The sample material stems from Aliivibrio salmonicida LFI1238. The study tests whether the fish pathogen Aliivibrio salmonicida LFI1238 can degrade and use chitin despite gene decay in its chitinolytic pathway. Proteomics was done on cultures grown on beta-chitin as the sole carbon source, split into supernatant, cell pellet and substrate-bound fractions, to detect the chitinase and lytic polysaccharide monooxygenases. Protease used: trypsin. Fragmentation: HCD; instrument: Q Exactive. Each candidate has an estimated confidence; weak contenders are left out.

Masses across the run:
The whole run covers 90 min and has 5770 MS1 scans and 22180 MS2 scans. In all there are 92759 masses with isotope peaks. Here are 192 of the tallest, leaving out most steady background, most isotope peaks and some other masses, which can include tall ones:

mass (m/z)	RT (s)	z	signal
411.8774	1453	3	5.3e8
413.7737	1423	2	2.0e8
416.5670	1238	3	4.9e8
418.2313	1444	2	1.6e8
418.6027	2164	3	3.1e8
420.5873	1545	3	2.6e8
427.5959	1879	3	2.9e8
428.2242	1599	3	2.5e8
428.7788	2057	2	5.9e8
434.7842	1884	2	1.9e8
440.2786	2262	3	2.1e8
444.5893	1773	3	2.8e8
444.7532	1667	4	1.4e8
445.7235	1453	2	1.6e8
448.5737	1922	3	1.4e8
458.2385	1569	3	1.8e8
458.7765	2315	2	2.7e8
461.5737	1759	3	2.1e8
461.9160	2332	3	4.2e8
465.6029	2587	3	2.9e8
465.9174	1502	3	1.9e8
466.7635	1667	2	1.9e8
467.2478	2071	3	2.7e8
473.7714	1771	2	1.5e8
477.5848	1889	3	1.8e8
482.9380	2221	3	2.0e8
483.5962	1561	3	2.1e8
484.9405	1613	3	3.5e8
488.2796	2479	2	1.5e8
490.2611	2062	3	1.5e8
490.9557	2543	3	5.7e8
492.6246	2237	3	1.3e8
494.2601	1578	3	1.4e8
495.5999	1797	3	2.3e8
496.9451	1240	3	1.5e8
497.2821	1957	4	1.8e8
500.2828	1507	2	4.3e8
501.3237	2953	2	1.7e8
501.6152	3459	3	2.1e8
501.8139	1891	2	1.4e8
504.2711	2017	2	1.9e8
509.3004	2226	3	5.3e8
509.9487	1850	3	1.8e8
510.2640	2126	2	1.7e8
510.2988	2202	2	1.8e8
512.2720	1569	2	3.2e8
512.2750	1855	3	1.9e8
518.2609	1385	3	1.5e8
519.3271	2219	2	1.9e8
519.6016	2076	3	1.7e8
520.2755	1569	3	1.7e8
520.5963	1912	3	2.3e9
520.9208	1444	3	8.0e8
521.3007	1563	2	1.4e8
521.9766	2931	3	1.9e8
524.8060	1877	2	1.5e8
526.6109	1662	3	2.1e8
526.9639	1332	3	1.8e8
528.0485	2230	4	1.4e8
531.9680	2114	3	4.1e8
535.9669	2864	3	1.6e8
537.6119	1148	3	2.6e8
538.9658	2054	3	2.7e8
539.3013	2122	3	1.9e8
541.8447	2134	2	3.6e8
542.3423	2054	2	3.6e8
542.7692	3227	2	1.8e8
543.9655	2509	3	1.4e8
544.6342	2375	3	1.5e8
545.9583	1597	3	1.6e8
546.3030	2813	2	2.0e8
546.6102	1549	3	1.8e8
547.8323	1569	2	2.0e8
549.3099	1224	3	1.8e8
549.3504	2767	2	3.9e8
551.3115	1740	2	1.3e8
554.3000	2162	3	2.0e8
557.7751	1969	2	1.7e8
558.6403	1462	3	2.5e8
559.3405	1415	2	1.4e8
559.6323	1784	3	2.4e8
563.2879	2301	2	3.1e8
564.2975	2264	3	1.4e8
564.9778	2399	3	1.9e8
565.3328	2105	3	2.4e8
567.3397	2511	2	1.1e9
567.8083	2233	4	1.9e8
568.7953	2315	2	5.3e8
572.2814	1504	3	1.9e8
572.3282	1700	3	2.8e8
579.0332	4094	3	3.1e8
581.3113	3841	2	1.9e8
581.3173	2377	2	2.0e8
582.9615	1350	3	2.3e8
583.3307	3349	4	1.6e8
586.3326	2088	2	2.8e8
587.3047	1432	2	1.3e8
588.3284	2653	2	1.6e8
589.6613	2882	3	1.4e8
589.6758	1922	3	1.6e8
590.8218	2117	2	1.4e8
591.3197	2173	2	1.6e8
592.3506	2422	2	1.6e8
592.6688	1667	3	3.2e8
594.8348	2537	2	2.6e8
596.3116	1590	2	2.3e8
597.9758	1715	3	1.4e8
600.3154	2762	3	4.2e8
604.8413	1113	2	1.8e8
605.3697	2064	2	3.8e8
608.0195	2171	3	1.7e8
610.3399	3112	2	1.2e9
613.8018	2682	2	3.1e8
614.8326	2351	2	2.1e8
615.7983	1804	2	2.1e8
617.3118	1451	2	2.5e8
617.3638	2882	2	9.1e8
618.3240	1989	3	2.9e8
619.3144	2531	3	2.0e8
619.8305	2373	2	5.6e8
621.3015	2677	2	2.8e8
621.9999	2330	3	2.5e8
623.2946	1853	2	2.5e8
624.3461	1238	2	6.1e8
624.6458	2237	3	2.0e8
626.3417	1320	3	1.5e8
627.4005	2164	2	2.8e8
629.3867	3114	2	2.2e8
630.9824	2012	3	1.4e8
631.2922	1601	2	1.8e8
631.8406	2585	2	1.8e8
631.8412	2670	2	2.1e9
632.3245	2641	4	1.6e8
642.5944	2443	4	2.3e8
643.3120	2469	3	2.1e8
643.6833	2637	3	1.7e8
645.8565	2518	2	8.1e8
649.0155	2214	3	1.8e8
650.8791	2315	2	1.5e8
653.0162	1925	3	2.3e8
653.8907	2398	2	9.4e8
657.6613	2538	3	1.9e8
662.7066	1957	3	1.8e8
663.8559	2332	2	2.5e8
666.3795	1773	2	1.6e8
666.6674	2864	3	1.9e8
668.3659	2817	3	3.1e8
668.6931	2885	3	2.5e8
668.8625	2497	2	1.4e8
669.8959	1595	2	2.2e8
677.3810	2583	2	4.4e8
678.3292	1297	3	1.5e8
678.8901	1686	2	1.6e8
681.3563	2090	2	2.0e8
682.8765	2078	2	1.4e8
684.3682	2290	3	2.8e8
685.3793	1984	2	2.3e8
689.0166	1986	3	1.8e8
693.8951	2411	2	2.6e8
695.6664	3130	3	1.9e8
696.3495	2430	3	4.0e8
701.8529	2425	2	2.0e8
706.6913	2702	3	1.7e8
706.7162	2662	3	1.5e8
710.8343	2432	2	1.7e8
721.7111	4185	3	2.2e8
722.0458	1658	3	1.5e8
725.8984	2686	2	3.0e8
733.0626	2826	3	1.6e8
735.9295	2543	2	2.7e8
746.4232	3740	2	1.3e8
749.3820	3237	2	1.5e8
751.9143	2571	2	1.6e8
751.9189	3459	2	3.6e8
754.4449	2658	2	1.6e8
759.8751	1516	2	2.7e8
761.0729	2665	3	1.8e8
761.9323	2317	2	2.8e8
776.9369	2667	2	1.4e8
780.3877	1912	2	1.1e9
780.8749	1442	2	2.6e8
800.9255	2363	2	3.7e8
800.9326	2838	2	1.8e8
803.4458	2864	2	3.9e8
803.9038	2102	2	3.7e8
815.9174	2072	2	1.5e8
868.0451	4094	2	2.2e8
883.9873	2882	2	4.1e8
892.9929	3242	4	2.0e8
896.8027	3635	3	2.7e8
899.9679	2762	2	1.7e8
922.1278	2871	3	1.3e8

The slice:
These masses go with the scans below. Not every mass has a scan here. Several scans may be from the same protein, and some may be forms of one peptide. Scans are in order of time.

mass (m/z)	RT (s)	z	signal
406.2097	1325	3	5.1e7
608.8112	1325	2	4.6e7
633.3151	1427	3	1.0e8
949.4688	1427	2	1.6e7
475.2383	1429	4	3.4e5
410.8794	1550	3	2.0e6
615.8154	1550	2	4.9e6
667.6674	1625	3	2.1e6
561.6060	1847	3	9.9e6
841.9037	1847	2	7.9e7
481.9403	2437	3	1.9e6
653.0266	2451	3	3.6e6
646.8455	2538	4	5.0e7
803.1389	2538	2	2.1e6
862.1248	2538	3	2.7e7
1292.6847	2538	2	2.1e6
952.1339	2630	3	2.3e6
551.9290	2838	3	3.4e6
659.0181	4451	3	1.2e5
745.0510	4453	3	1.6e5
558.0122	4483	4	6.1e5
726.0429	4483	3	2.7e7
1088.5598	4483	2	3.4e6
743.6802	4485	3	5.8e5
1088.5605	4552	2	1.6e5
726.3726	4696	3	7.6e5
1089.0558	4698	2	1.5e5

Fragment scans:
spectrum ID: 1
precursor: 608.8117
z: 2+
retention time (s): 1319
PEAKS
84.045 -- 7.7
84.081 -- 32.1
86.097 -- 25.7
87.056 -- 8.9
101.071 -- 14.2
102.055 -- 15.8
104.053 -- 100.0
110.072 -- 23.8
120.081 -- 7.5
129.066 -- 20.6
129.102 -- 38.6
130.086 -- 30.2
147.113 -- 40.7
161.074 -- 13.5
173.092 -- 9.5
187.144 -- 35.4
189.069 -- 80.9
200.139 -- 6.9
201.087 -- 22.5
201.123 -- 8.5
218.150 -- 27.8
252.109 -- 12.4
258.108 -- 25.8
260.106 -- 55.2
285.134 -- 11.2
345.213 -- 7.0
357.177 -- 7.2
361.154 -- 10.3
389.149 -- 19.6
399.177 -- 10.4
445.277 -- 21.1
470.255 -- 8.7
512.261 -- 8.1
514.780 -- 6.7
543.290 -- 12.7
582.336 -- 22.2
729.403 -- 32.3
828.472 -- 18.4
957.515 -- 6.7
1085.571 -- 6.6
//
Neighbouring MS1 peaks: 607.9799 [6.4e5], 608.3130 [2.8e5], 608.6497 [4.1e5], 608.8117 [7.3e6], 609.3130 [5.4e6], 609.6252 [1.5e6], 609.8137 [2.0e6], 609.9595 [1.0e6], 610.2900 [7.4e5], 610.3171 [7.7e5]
What it could be:
#1 MGAEVFHNLAK, very strong
From: Enolase (eno, B6EKL8)
Ions assigned:
immonium E-H2O 84.045
immonium K-NH3 84.081
immonium L/I 86.097
immonium N 87.056
internal GA-CO 101.071
immonium E 102.055
immonium M 104.053
immonium H 110.072
immonium F 120.081
internal GA 129.066
y1-H2O 129.102
y1-NH3 130.086
y1 147.113
a2 161.074
internal AE-CO 173.092
b2 189.069
y2-H2O 200.139
internal AE 201.087
y2-NH3 201.123
y2 218.150
internal HN 252.109
internal GAE 258.108
b3 260.106
internal FH 285.134
internal GAEV 357.177
a4 361.154
b4 389.149
internal FHN 399.177
y4 445.277
y8-H2O^2 470.255
internal FHNL 512.261
y9^2 514.780
y10^2 543.290
y5 582.336
y6 729.403
y7 828.472
y8 957.515
y10 1085.571

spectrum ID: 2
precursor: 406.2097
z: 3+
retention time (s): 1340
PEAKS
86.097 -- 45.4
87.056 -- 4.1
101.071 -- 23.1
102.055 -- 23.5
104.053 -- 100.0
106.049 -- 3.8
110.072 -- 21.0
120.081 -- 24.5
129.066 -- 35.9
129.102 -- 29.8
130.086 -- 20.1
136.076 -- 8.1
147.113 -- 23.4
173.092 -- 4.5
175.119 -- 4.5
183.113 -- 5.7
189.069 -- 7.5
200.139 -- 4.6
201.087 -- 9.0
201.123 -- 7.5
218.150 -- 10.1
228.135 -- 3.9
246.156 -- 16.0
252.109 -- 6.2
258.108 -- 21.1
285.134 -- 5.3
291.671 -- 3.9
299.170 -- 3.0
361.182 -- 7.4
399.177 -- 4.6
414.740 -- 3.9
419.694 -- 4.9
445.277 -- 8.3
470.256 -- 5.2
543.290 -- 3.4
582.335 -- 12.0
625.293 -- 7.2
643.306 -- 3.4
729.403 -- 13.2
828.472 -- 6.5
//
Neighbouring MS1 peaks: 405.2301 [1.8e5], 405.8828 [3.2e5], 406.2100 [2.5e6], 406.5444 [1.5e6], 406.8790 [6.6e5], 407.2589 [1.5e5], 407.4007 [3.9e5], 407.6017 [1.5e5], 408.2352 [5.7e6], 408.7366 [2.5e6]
The same neutral mass as scan 1, in a different charge state and at about the same time. Recurring here: that scan's b2, y1, y2, y4, y5, y6, y7 and y10^2.
What it could be:
#1 MGAEVFHNLAK, very strong
From: Enolase (eno, B6EKL8)
Ions assigned:
immonium L/I 86.097
immonium N 87.056
internal GA-CO 101.071
immonium E 102.055
immonium M 104.053
immonium H 110.072
immonium F 120.081
internal GA 129.066
y1-H2O 129.102
y1-NH3 130.086
y1 147.113
internal AE-CO 173.092
b2 189.069
y2-H2O 200.139
internal AE 201.087
y2-NH3 201.123
y2 218.150
internal NL 228.135
internal HN 252.109
internal GAE 258.108
internal FH 285.134
y5^2 291.671
internal NLA 299.170
internal FHN 399.177
y7^2 414.740
y4 445.277
y8-H2O^2 470.256
y10^2 543.290
y5 582.335
y6 729.403
y7 828.472

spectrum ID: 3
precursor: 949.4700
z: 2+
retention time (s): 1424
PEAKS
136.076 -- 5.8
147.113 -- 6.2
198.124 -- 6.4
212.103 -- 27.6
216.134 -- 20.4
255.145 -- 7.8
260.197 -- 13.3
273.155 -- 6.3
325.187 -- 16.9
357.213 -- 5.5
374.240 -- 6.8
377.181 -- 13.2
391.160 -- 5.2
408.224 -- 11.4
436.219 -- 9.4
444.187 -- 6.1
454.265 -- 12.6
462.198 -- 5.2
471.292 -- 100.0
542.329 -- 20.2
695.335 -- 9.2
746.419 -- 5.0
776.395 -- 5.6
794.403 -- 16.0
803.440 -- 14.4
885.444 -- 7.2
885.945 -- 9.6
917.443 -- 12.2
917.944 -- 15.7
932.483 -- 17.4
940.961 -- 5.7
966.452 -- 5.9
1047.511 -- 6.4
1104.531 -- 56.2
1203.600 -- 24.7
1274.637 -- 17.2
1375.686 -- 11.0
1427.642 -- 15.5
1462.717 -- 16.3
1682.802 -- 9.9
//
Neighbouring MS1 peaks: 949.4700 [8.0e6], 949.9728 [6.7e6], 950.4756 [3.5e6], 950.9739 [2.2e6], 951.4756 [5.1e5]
What it could be:
#1 SKGYSTAVGDEGGFAPNLK, very strong
From: Enolase (eno, B6EKL8)
Ions assigned:
immonium Y 136.076
y1 147.113
b2-H2O 198.124
internal PN 212.103
b2 216.134
b3-H2O 255.145
y2 260.197
b3 273.155
internal PNL 325.187
y3-NH3 357.213
y3 374.240
internal EGGF 391.160
a4 408.224
b4 436.219
y4-NH3 454.265
y4 471.292
y5 542.329
b7 695.335
y7 746.419
b8-H2O 776.395
b8 794.403
y8 803.440
y9 932.483
prec-NH3^2 940.961
b10 966.452
y10 1047.511
y11 1104.531
y12 1203.600
y13 1274.637
y14 1375.686
b15 1427.642
y15 1462.717
y17 1682.802

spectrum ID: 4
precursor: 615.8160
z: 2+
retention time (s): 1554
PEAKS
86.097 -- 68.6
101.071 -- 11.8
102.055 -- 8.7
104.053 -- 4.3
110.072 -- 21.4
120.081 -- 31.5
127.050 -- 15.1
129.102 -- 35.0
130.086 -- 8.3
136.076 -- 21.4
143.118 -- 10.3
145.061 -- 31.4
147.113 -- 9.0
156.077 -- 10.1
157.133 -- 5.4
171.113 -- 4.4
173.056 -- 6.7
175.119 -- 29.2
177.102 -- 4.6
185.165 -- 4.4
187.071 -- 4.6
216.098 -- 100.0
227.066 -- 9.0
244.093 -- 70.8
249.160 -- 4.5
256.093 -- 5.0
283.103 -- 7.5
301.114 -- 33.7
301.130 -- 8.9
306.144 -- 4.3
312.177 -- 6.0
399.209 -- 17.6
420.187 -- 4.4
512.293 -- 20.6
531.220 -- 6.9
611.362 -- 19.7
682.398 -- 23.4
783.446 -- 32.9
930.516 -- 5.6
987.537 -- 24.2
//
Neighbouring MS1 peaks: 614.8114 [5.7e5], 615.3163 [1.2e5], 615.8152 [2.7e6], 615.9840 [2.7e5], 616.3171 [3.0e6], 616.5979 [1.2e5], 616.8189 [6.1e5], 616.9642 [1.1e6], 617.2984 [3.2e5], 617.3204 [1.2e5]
What it could be:
#1 [+57.0215]-DAGFTAVISHR, strong
#2 D[+57.0215]AGFTAVISHR, very weak
The site of the modification is ambiguous.
From: Enolase (eno, B6EKL8)
Ions assigned (first sequence):
immonium L/I 86.097
immonium H 110.072
immonium F 120.081
internal AV-CO 143.118
a1 145.061
internal AV 171.113
b1 173.056
y1 175.119
a2 216.098
b2 244.093
b3-H2O 283.103
b3 301.114
internal GFT 306.144
y2 312.177
y3 399.209
y4 512.293
b5-H2O 531.220
y5 611.362
y6 682.398
y7 783.446
y8 930.516
y9 987.537

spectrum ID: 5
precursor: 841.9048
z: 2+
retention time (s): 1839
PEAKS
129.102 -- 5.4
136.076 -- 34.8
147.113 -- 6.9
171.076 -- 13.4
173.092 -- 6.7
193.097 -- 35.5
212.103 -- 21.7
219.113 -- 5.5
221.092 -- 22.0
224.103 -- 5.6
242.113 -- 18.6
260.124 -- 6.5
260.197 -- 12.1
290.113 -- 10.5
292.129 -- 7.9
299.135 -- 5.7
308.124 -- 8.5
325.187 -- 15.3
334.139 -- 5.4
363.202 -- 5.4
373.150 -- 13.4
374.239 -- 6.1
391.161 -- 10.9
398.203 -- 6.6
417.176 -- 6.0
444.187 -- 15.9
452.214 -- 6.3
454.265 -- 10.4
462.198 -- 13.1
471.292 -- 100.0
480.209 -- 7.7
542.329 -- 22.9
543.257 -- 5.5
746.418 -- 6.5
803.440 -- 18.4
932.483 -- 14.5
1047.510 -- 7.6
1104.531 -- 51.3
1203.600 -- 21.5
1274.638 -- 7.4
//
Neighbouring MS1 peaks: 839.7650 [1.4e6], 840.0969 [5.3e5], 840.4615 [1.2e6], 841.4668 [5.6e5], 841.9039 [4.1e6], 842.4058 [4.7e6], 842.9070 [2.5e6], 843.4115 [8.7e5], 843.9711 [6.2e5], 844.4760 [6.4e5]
Relative to scan 3, this peptide measures about 215.13 Da lighter. Shared peaks include that scan's y5, y7, y8, y9, y10, y11, y12 and y13. Moved by the same mass: that scan's b4 to 221.092 (b2 here), b7 to 480.209 (b5 here).
What it could be:
#1 GYSTAVGDEGGFAPNLK, very strong
From: Enolase (eno, B6EKL8)
Ions assigned:
y1-H2O 129.102
immonium Y 136.076
y1 147.113
internal TA 173.092
a2 193.097
internal PN 212.103
internal FA 219.113
b2 221.092
internal STA-H2O 242.113
internal STA 260.124
y2 260.197
b3-H2O 290.113
b3 308.124
internal PNL 325.187
y3 374.239
b4-H2O 391.161
a5 452.214
y4-NH3 454.265
b5-H2O 462.198
y4 471.292
b5 480.209
y5 542.329
y7 746.418
y8 803.440
y9 932.483
y10 1047.510
y11 1104.531
y12 1203.600
y13 1274.638

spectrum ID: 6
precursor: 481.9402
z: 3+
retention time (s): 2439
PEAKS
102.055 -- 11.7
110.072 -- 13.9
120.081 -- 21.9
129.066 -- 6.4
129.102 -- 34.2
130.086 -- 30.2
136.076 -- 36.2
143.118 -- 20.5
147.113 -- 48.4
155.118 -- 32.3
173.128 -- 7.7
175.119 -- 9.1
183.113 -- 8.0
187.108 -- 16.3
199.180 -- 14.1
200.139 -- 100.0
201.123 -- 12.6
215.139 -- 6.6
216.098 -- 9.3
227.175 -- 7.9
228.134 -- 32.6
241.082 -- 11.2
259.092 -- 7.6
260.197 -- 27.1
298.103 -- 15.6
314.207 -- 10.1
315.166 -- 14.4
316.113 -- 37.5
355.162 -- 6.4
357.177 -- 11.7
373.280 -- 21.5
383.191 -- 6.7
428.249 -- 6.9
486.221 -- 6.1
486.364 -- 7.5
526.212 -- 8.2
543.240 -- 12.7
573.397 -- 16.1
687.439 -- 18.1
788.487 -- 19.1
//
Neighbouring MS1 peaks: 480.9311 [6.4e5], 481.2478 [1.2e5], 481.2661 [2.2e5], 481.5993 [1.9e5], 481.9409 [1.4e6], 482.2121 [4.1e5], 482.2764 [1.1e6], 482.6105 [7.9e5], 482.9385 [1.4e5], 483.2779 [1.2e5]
What it could be:
#1 [+57.0215]-GIEEGITNSILIK, moderate
From: Enolase (eno, B6EKL8), if the peptide is right
Ions assigned:
immonium E 102.055
y1-H2O 129.102
y1-NH3 130.086
y1 147.113
internal SI-CO 173.128
internal SI-H2O 183.113
internal IL-CO 199.180
a2 200.139
internal SI 201.123
internal IT 215.139
internal TN 216.098
internal IL 227.175
b2 228.134
internal EE-H2O 241.082
internal EE 259.092
y2 260.197
internal EEG-H2O 298.103
internal SIL 314.207
internal NSI 315.166
internal EEG 316.113
b3 357.177
y3 373.280
internal NSIL 428.249
b4 486.221
y4 486.364
b5 543.240
y5 573.397
y6 687.439
y7 788.487

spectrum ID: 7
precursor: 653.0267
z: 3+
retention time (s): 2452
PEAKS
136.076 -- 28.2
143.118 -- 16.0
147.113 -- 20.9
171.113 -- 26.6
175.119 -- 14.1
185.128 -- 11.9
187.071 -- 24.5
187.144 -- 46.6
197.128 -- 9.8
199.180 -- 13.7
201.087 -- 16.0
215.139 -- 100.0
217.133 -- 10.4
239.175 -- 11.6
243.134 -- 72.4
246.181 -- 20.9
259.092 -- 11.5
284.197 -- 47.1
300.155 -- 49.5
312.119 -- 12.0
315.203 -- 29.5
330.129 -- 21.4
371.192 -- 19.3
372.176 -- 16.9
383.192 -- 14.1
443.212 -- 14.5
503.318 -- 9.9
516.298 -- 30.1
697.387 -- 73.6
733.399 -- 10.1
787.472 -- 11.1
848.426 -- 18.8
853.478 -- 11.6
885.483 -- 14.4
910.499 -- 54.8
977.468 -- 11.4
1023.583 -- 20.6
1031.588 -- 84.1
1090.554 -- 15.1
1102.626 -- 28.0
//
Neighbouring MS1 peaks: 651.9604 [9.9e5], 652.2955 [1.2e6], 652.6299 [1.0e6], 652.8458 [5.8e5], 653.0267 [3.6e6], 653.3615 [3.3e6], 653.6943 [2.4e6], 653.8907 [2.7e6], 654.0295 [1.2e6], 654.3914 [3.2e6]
What it could be:
#1 IEEALGELAPFNGLKEVK, very strong
From: Enolase (eno, B6EKL8)
Ions assigned:
y1 147.113
a2 215.139
b2 243.134
y2 246.181
internal LGE 300.155
internal EEA-H2O 312.119
internal EEA 330.129
internal EALG 371.192
b3 372.176
b4 443.212
y4 503.318
y9^2 516.298
y7 787.472
y9 1031.588
y10 1102.626
Looks chimeric with: GLLLGGVPGVEPAK, charge 2, m/z 653.89; its peaks: b2 171.113, b3 284.197, y3 315.203, y7 697.387, y9 853.478, y10 910.499, y11 1023.583

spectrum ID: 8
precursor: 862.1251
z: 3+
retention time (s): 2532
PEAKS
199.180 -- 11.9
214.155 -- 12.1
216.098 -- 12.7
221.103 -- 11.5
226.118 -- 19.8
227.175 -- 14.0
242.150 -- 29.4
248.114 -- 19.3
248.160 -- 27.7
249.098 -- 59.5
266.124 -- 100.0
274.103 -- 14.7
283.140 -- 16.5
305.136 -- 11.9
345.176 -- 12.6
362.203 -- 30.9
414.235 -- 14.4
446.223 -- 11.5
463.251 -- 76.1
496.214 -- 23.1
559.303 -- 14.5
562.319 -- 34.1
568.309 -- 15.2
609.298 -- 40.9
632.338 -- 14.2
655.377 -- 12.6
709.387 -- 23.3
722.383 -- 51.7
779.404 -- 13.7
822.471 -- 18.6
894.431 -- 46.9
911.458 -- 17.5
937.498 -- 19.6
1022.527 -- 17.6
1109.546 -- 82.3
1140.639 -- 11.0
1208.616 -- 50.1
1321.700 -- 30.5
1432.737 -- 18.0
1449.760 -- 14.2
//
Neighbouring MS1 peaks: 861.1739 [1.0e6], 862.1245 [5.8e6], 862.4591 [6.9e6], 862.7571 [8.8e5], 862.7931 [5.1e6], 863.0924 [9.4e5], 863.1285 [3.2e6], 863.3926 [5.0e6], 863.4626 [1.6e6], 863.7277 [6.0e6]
What it could be:
#1 HQTELLGDKIQLVGDDLFVTNTK, very strong
From: Enolase (eno, B6EKL8)
Ions assigned:
internal LL-CO 199.180
internal IQ-CO 214.155
internal TN 216.098
internal LL 227.175
internal IQ 242.150
b2-H2O 248.114
y2 248.160
b2-NH3 249.098
b2 266.124
y3-NH3 345.176
y3 362.203
internal LGDK 414.235
y4-NH3 446.223
y4 463.251
b4 496.214
b10-H2O^2 559.303
y5 562.319
b10^2 568.309
b5 609.298
b11^2 632.338
y6 709.387
b6 722.383
b7 779.404
y7 822.471
b8 894.431
y8 937.498
b9 1022.527
y10 1109.546
y11 1208.616
y12 1321.700
y13-NH3 1432.737
y13 1449.760

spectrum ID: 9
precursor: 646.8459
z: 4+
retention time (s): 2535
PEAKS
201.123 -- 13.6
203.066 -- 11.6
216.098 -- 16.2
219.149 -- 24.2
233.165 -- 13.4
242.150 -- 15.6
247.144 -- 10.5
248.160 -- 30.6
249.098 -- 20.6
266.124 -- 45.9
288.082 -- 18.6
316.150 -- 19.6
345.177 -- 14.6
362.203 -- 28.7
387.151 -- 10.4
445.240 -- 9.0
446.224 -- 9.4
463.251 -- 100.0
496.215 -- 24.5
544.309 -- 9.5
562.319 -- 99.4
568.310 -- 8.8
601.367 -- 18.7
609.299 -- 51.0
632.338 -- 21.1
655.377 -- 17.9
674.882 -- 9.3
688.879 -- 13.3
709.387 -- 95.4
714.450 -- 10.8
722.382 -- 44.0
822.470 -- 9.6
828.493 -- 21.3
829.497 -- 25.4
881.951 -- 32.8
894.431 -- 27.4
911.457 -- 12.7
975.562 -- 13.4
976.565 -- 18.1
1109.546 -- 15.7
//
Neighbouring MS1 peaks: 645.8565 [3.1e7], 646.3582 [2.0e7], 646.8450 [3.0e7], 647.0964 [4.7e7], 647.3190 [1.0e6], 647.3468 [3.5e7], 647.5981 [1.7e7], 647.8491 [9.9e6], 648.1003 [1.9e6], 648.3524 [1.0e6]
The same neutral mass as scan 8, in a different charge state and at about the same time. The peaks in common include that scan's b11^2, y2, y3, y4, y5, y6, y7 and y10.
What it could be:
#1 HQTELLGDKIQLVGDDLFVTNTK, very strong
From: Enolase (eno, B6EKL8)
Ions assigned:
internal VT 201.123
internal TN 216.098
internal FV-CO 219.149
internal IQ 242.150
internal FV 247.144
y2 248.160
b2-NH3 249.098
b2 266.124
internal GDD 288.082
y3-NH3 345.177
y3 362.203
internal VGDD 387.151
y4-H2O 445.240
y4-NH3 446.224
y4 463.251
b4 496.215
y5-H2O 544.309
y5 562.319
b10^2 568.310
b5 609.299
b11^2 632.338
b12^2 688.879
y6 709.387
b6 722.382
y7 822.470
b16^2 881.951
b8 894.431
y10 1109.546
Looks chimeric with: SDLFNINAGIVK, charge 2, m/z 645.86; its peaks: b2 203.066, b3 316.150, y6 601.367, y7 714.450, y8 828.493, y9 975.562

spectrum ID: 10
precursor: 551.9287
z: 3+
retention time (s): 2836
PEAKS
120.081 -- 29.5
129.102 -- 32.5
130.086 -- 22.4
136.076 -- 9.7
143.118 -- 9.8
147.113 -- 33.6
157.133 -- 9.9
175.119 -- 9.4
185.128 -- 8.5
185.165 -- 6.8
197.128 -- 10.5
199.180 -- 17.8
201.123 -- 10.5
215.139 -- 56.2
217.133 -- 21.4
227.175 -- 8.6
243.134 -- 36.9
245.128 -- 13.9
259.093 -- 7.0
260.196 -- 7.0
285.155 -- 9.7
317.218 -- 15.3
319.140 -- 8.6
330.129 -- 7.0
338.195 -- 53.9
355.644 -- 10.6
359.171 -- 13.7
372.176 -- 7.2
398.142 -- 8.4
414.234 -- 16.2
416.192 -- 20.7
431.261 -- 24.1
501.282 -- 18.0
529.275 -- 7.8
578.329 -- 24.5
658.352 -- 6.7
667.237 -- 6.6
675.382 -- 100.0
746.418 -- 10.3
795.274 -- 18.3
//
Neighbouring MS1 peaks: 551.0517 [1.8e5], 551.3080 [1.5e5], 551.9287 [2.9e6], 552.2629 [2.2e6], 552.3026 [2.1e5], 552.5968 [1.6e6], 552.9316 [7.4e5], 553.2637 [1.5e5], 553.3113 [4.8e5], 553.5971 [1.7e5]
What it could be:
#1 IEEALGELAPFNGLK plus an iron(III) ion in place of three protons (+52.911 Da), site not determined, strong
From: Enolase (eno, B6EKL8)
Ions assigned:
immonium F 120.081
y1-H2O 129.102
y1-NH3 130.086
y1 147.113
internal AL-CO 157.133
internal AL 185.128
a2 215.139
internal PF-CO 217.133
b2 243.134
internal PF 245.128
y2 260.196
internal NGL 285.155
y3 317.218
internal FNG 319.140
y6^2 338.195
internal PFN 359.171
y4-NH3 414.234
internal PFNG 416.192
y4 431.261
internal PFNGL 529.275
y5 578.329
y6-NH3 658.352
y6 675.382
y7 746.418
b7 795.274

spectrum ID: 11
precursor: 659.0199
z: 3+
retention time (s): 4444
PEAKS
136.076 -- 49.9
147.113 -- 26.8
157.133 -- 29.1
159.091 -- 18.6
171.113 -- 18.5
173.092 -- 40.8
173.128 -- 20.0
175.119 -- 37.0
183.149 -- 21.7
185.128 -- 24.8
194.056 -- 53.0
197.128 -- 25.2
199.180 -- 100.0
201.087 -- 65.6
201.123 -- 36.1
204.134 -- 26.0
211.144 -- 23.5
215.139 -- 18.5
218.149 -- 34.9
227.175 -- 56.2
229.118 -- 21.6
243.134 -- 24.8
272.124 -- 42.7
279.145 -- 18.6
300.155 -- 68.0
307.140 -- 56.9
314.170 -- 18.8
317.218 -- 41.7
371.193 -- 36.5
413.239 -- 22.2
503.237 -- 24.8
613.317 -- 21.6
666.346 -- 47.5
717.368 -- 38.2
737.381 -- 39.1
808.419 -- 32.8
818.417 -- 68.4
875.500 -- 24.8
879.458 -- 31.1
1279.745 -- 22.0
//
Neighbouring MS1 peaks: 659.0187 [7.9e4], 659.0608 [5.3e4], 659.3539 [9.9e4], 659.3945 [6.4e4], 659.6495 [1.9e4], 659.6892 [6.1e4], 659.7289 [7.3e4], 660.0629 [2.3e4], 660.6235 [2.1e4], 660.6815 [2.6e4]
What it could be:
#1 AEALEVIAEAVAAAGYELGK, very strong
From: Enolase (eno, B6EKL8)
Ions assigned:
immonium Y 136.076
y1 147.113
a2 173.092
b2 201.087
y2 204.134
b3 272.124
internal EAV 300.155
internal EAL 314.170
y3 317.218
internal AEAV 371.193
internal ALEV 413.239
b6 613.317
y6 666.346
y7 737.381
y8 808.419
y9 879.458

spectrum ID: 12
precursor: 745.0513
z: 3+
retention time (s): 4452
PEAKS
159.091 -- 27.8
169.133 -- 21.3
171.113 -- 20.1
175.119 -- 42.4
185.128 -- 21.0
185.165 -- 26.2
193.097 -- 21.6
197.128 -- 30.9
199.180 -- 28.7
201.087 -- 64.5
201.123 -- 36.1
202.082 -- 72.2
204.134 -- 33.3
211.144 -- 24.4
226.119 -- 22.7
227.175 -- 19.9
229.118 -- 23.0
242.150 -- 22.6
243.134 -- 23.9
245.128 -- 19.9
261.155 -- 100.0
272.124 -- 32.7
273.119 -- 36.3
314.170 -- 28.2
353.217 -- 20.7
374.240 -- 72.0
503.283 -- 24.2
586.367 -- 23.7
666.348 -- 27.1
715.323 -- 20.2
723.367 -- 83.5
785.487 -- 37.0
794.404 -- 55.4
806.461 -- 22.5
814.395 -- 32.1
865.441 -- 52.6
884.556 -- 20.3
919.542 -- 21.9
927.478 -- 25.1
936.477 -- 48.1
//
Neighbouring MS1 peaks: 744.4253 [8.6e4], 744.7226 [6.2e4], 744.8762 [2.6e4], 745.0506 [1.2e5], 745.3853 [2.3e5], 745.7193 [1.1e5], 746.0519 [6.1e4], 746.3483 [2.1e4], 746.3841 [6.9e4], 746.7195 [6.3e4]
What it could be: no peptide assigned

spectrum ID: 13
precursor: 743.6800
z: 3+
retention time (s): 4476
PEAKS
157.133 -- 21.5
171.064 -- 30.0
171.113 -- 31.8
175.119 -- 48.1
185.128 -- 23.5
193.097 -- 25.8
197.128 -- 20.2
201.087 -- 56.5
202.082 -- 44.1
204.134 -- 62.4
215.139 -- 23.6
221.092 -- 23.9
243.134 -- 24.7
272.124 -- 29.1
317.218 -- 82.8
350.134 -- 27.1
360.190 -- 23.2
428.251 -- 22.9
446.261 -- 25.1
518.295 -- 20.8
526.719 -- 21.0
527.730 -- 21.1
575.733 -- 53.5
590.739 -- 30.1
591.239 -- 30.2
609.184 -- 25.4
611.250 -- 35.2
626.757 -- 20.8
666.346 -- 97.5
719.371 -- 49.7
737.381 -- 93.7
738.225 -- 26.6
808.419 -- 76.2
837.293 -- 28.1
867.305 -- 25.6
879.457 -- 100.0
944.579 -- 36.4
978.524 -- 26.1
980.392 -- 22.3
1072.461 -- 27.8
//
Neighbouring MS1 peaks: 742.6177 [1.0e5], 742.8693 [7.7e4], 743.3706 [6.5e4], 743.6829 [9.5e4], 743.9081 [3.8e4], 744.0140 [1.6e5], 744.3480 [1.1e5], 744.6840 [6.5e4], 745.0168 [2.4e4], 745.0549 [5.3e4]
Relative to scan 11, this peptide measures about 253.98 Da heavier. Shared peaks include that scan's y2, y3, y6, y7, y8 and y9. Moved by the same mass: that scan's b6 to 867.305 (b8 here).
What it could be:
#1 SNAEALEVIAEAVAAAGYELGK + an iron(III) ion in place of three protons (+52.911 Da) (site open), strong
From: Enolase (eno, B6EKL8)
Ions assigned:
internal AL-CO 157.133
internal AV 171.113
internal AL 185.128
internal GY-CO 193.097
internal AE 201.087
b2 202.082
y2 204.134
internal LE-CO 215.139
internal GY 221.092
internal LE 243.134
internal AEA 272.124
y3 317.218
internal GYE 350.134
y7-H2O^2 360.190
y4-H2O 428.251
y4 446.261
y6 666.346
y7-H2O 719.371
y7 737.381
y8 808.419
b8 867.305
y9 879.457
y10 978.524
b9 980.392

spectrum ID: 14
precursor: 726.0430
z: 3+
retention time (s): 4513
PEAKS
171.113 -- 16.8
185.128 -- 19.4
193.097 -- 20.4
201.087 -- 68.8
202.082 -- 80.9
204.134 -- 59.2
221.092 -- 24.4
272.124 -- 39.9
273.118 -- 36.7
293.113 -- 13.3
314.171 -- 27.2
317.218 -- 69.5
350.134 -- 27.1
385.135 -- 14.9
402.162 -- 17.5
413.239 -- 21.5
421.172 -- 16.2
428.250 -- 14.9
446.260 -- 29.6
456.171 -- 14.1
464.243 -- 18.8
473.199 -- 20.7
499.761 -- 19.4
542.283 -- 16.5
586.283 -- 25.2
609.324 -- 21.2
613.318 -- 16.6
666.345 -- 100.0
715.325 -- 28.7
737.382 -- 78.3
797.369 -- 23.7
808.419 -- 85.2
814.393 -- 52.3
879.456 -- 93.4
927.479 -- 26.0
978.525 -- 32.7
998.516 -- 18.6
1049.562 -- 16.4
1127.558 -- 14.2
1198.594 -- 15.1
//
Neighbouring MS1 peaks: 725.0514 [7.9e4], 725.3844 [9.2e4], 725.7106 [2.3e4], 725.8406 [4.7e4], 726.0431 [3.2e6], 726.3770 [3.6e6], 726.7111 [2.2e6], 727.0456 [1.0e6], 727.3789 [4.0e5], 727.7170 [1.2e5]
Relative to scan 13, the neutral mass is about 52.91 Da lighter. Shared peaks include that scan's y2, y3, y4, y6, y7, y8, y9 and y10. Shifted by that mass: that scan's b8 to 814.393, b9 to 927.479.
What it could be:
#1 SNAEALEVIAEAVAAAGYELGK, very strong
From: Enolase (eno, B6EKL8)
Ions assigned:
internal AV 171.113
internal AL 185.128
internal GY-CO 193.097
internal AE 201.087
b2 202.082
y2 204.134
internal GY 221.092
internal AEA 272.124
b3 273.118
internal YE 293.113
internal EAL 314.171
y3 317.218
internal GYE 350.134
b4-NH3 385.135
b4 402.162
internal ALEV 413.239
internal AGYE 421.172
y4-H2O 428.250
y4 446.260
b5-NH3 456.171
b5 473.199
b6 586.283
y5 609.324
y6 666.345
b7 715.325
y7 737.382
b8-NH3 797.369
y8 808.419
b8 814.393
y9 879.456
b9 927.479
y10 978.525
b10 998.516
y11 1049.562
b11 1127.558
b12 1198.594

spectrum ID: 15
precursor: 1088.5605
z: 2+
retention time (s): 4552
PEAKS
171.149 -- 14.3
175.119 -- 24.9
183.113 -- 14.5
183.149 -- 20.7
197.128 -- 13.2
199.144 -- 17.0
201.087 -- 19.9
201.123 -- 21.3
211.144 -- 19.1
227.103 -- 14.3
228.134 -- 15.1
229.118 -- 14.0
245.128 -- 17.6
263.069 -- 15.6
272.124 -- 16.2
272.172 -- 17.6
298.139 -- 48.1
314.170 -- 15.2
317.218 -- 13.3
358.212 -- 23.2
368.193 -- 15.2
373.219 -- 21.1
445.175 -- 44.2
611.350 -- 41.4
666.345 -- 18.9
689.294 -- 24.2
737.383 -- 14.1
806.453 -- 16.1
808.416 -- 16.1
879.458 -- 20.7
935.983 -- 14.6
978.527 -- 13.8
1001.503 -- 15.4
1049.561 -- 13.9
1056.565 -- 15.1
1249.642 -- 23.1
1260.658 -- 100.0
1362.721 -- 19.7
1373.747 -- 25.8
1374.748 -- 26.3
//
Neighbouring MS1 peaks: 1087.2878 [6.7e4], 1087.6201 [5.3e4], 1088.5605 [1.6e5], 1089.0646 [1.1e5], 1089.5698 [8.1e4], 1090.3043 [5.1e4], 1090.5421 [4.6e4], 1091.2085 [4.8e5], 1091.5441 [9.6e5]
The same neutral mass as scan 14, in a different charge state. Shared peaks include that scan's y3, y6, y7, y8, y9, y10 and y11.
What it could be:
#1 SNAEALEVIAEAVAAAGYELGK, strong
From: Enolase (eno, B6EKL8)
Ions assigned:
y3 317.218
y6 666.345
y7 737.383
y8 808.416
y9 879.458
y10 978.527
y11 1049.561
y13 1249.642
y14 1362.721

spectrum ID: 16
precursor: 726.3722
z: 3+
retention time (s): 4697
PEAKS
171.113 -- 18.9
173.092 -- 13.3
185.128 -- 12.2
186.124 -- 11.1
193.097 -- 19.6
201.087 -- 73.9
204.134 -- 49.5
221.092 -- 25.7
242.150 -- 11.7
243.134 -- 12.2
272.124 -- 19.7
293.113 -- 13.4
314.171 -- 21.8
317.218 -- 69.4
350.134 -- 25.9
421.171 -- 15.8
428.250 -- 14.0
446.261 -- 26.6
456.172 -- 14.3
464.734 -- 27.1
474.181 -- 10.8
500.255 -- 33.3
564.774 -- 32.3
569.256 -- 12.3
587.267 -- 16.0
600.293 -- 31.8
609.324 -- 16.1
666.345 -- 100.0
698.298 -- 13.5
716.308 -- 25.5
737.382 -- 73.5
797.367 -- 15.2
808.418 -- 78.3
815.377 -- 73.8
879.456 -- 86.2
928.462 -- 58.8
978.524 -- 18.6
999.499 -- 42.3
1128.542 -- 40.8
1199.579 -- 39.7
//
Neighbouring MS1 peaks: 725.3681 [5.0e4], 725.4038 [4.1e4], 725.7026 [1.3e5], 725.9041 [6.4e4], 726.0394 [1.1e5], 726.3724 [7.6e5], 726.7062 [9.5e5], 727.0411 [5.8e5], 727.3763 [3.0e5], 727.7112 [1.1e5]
Relative to scan 14, this peptide measures about 0.99 Da heavier. The peaks in common include scan 14's y3, y4, y5, y6, y7, y8, y9 and y10. Shifted by that mass: that scan's b5 to 474.181, b6 to 587.267, b7 to 716.308, b8 to 815.377, b9 to 928.462.
What it could be:
#1 SN[+0.9840]AEALEVIAEAVAAAGYELGK, strong
From: Enolase (eno, B6EKL8)
Ions assigned:
internal AV 171.113
internal AE-CO 173.092
internal AL 185.128
y2-H2O 186.124
internal GY-CO 193.097
internal AE 201.087
y2 204.134
internal GY 221.092
internal AVA 242.150
internal LE 243.134
internal AEA 272.124
internal YE 293.113
internal EAL 314.171
y3 317.218
internal GYE 350.134
internal AGYE 421.171
y4-H2O 428.250
y4 446.261
b5-H2O 456.172
b5 474.181
b6-H2O 569.256
b6 587.267
y5 609.324
y6 666.345
b7-H2O 698.298
b7 716.308
y7 737.382
b8-H2O 797.367
y8 808.418
b8 815.377
y9 879.456
b9 928.462
y10 978.524
b10 999.499
b11 1128.542
b12 1199.579

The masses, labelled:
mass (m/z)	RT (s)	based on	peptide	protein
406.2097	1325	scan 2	MGAEVFHNLAK	eno
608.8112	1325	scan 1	MGAEVFHNLAK	eno
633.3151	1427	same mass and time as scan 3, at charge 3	SKGYSTAVGDEGGFAPNLK	eno
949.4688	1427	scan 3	SKGYSTAVGDEGGFAPNLK	eno
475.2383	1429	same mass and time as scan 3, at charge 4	SKGYSTAVGDEGGFAPNLK	eno
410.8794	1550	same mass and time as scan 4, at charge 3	[+57.0215]-DAGFTAVISHR (site uncertain)	eno
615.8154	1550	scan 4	[+57.0215]-DAGFTAVISHR (site uncertain)	eno
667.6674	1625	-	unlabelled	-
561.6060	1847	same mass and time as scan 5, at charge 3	GYSTAVGDEGGFAPNLK	eno
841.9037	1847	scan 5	GYSTAVGDEGGFAPNLK	eno
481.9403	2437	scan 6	[+57.0215]-GIEEGITNSILIK (uncertain)	eno, if the peptide is right
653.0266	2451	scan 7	IEEALGELAPFNGLKEVK	eno
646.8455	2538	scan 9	HQTELLGDKIQLVGDDLFVTNTK	eno
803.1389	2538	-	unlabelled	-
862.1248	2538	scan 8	HQTELLGDKIQLVGDDLFVTNTK	eno
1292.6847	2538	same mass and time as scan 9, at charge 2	HQTELLGDKIQLVGDDLFVTNTK	eno
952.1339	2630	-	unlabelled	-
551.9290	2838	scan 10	IEEALGELAPFNGLK plus an iron(III) ion in place of three protons (+52.911 Da), site not determined	eno
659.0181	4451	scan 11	AEALEVIAEAVAAAGYELGK	eno
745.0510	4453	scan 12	unlabelled	-
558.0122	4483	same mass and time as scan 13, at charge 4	SNAEALEVIAEAVAAAGYELGK and an iron(III) ion in place of three protons (+52.911 Da), position not fixed by the fragments	eno
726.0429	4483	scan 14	SNAEALEVIAEAVAAAGYELGK	eno
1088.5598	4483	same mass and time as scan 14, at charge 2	SNAEALEVIAEAVAAAGYELGK	eno
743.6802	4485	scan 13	SNAEALEVIAEAVAAAGYELGK plus an iron(III) ion in place of three protons (+52.911 Da), site not determined	eno
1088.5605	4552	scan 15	SNAEALEVIAEAVAAAGYELGK	eno
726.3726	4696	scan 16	SN[+0.9840]AEALEVIAEAVAAAGYELGK	eno
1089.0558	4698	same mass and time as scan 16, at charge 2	SN[+0.9840]AEALEVIAEAVAAAGYELGK	eno

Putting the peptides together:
- Scans 1, 2, 3, 4, 5, 7, 8, 9, 10, 11, 13, 14, 15 and 16: 9 peptides of Enolase (eno, B6EKL8). These scans cover residues 185-195, 199-239, 304-326, 362-372 and 413-430 of its 432 residues. Scan 6 may belong here too.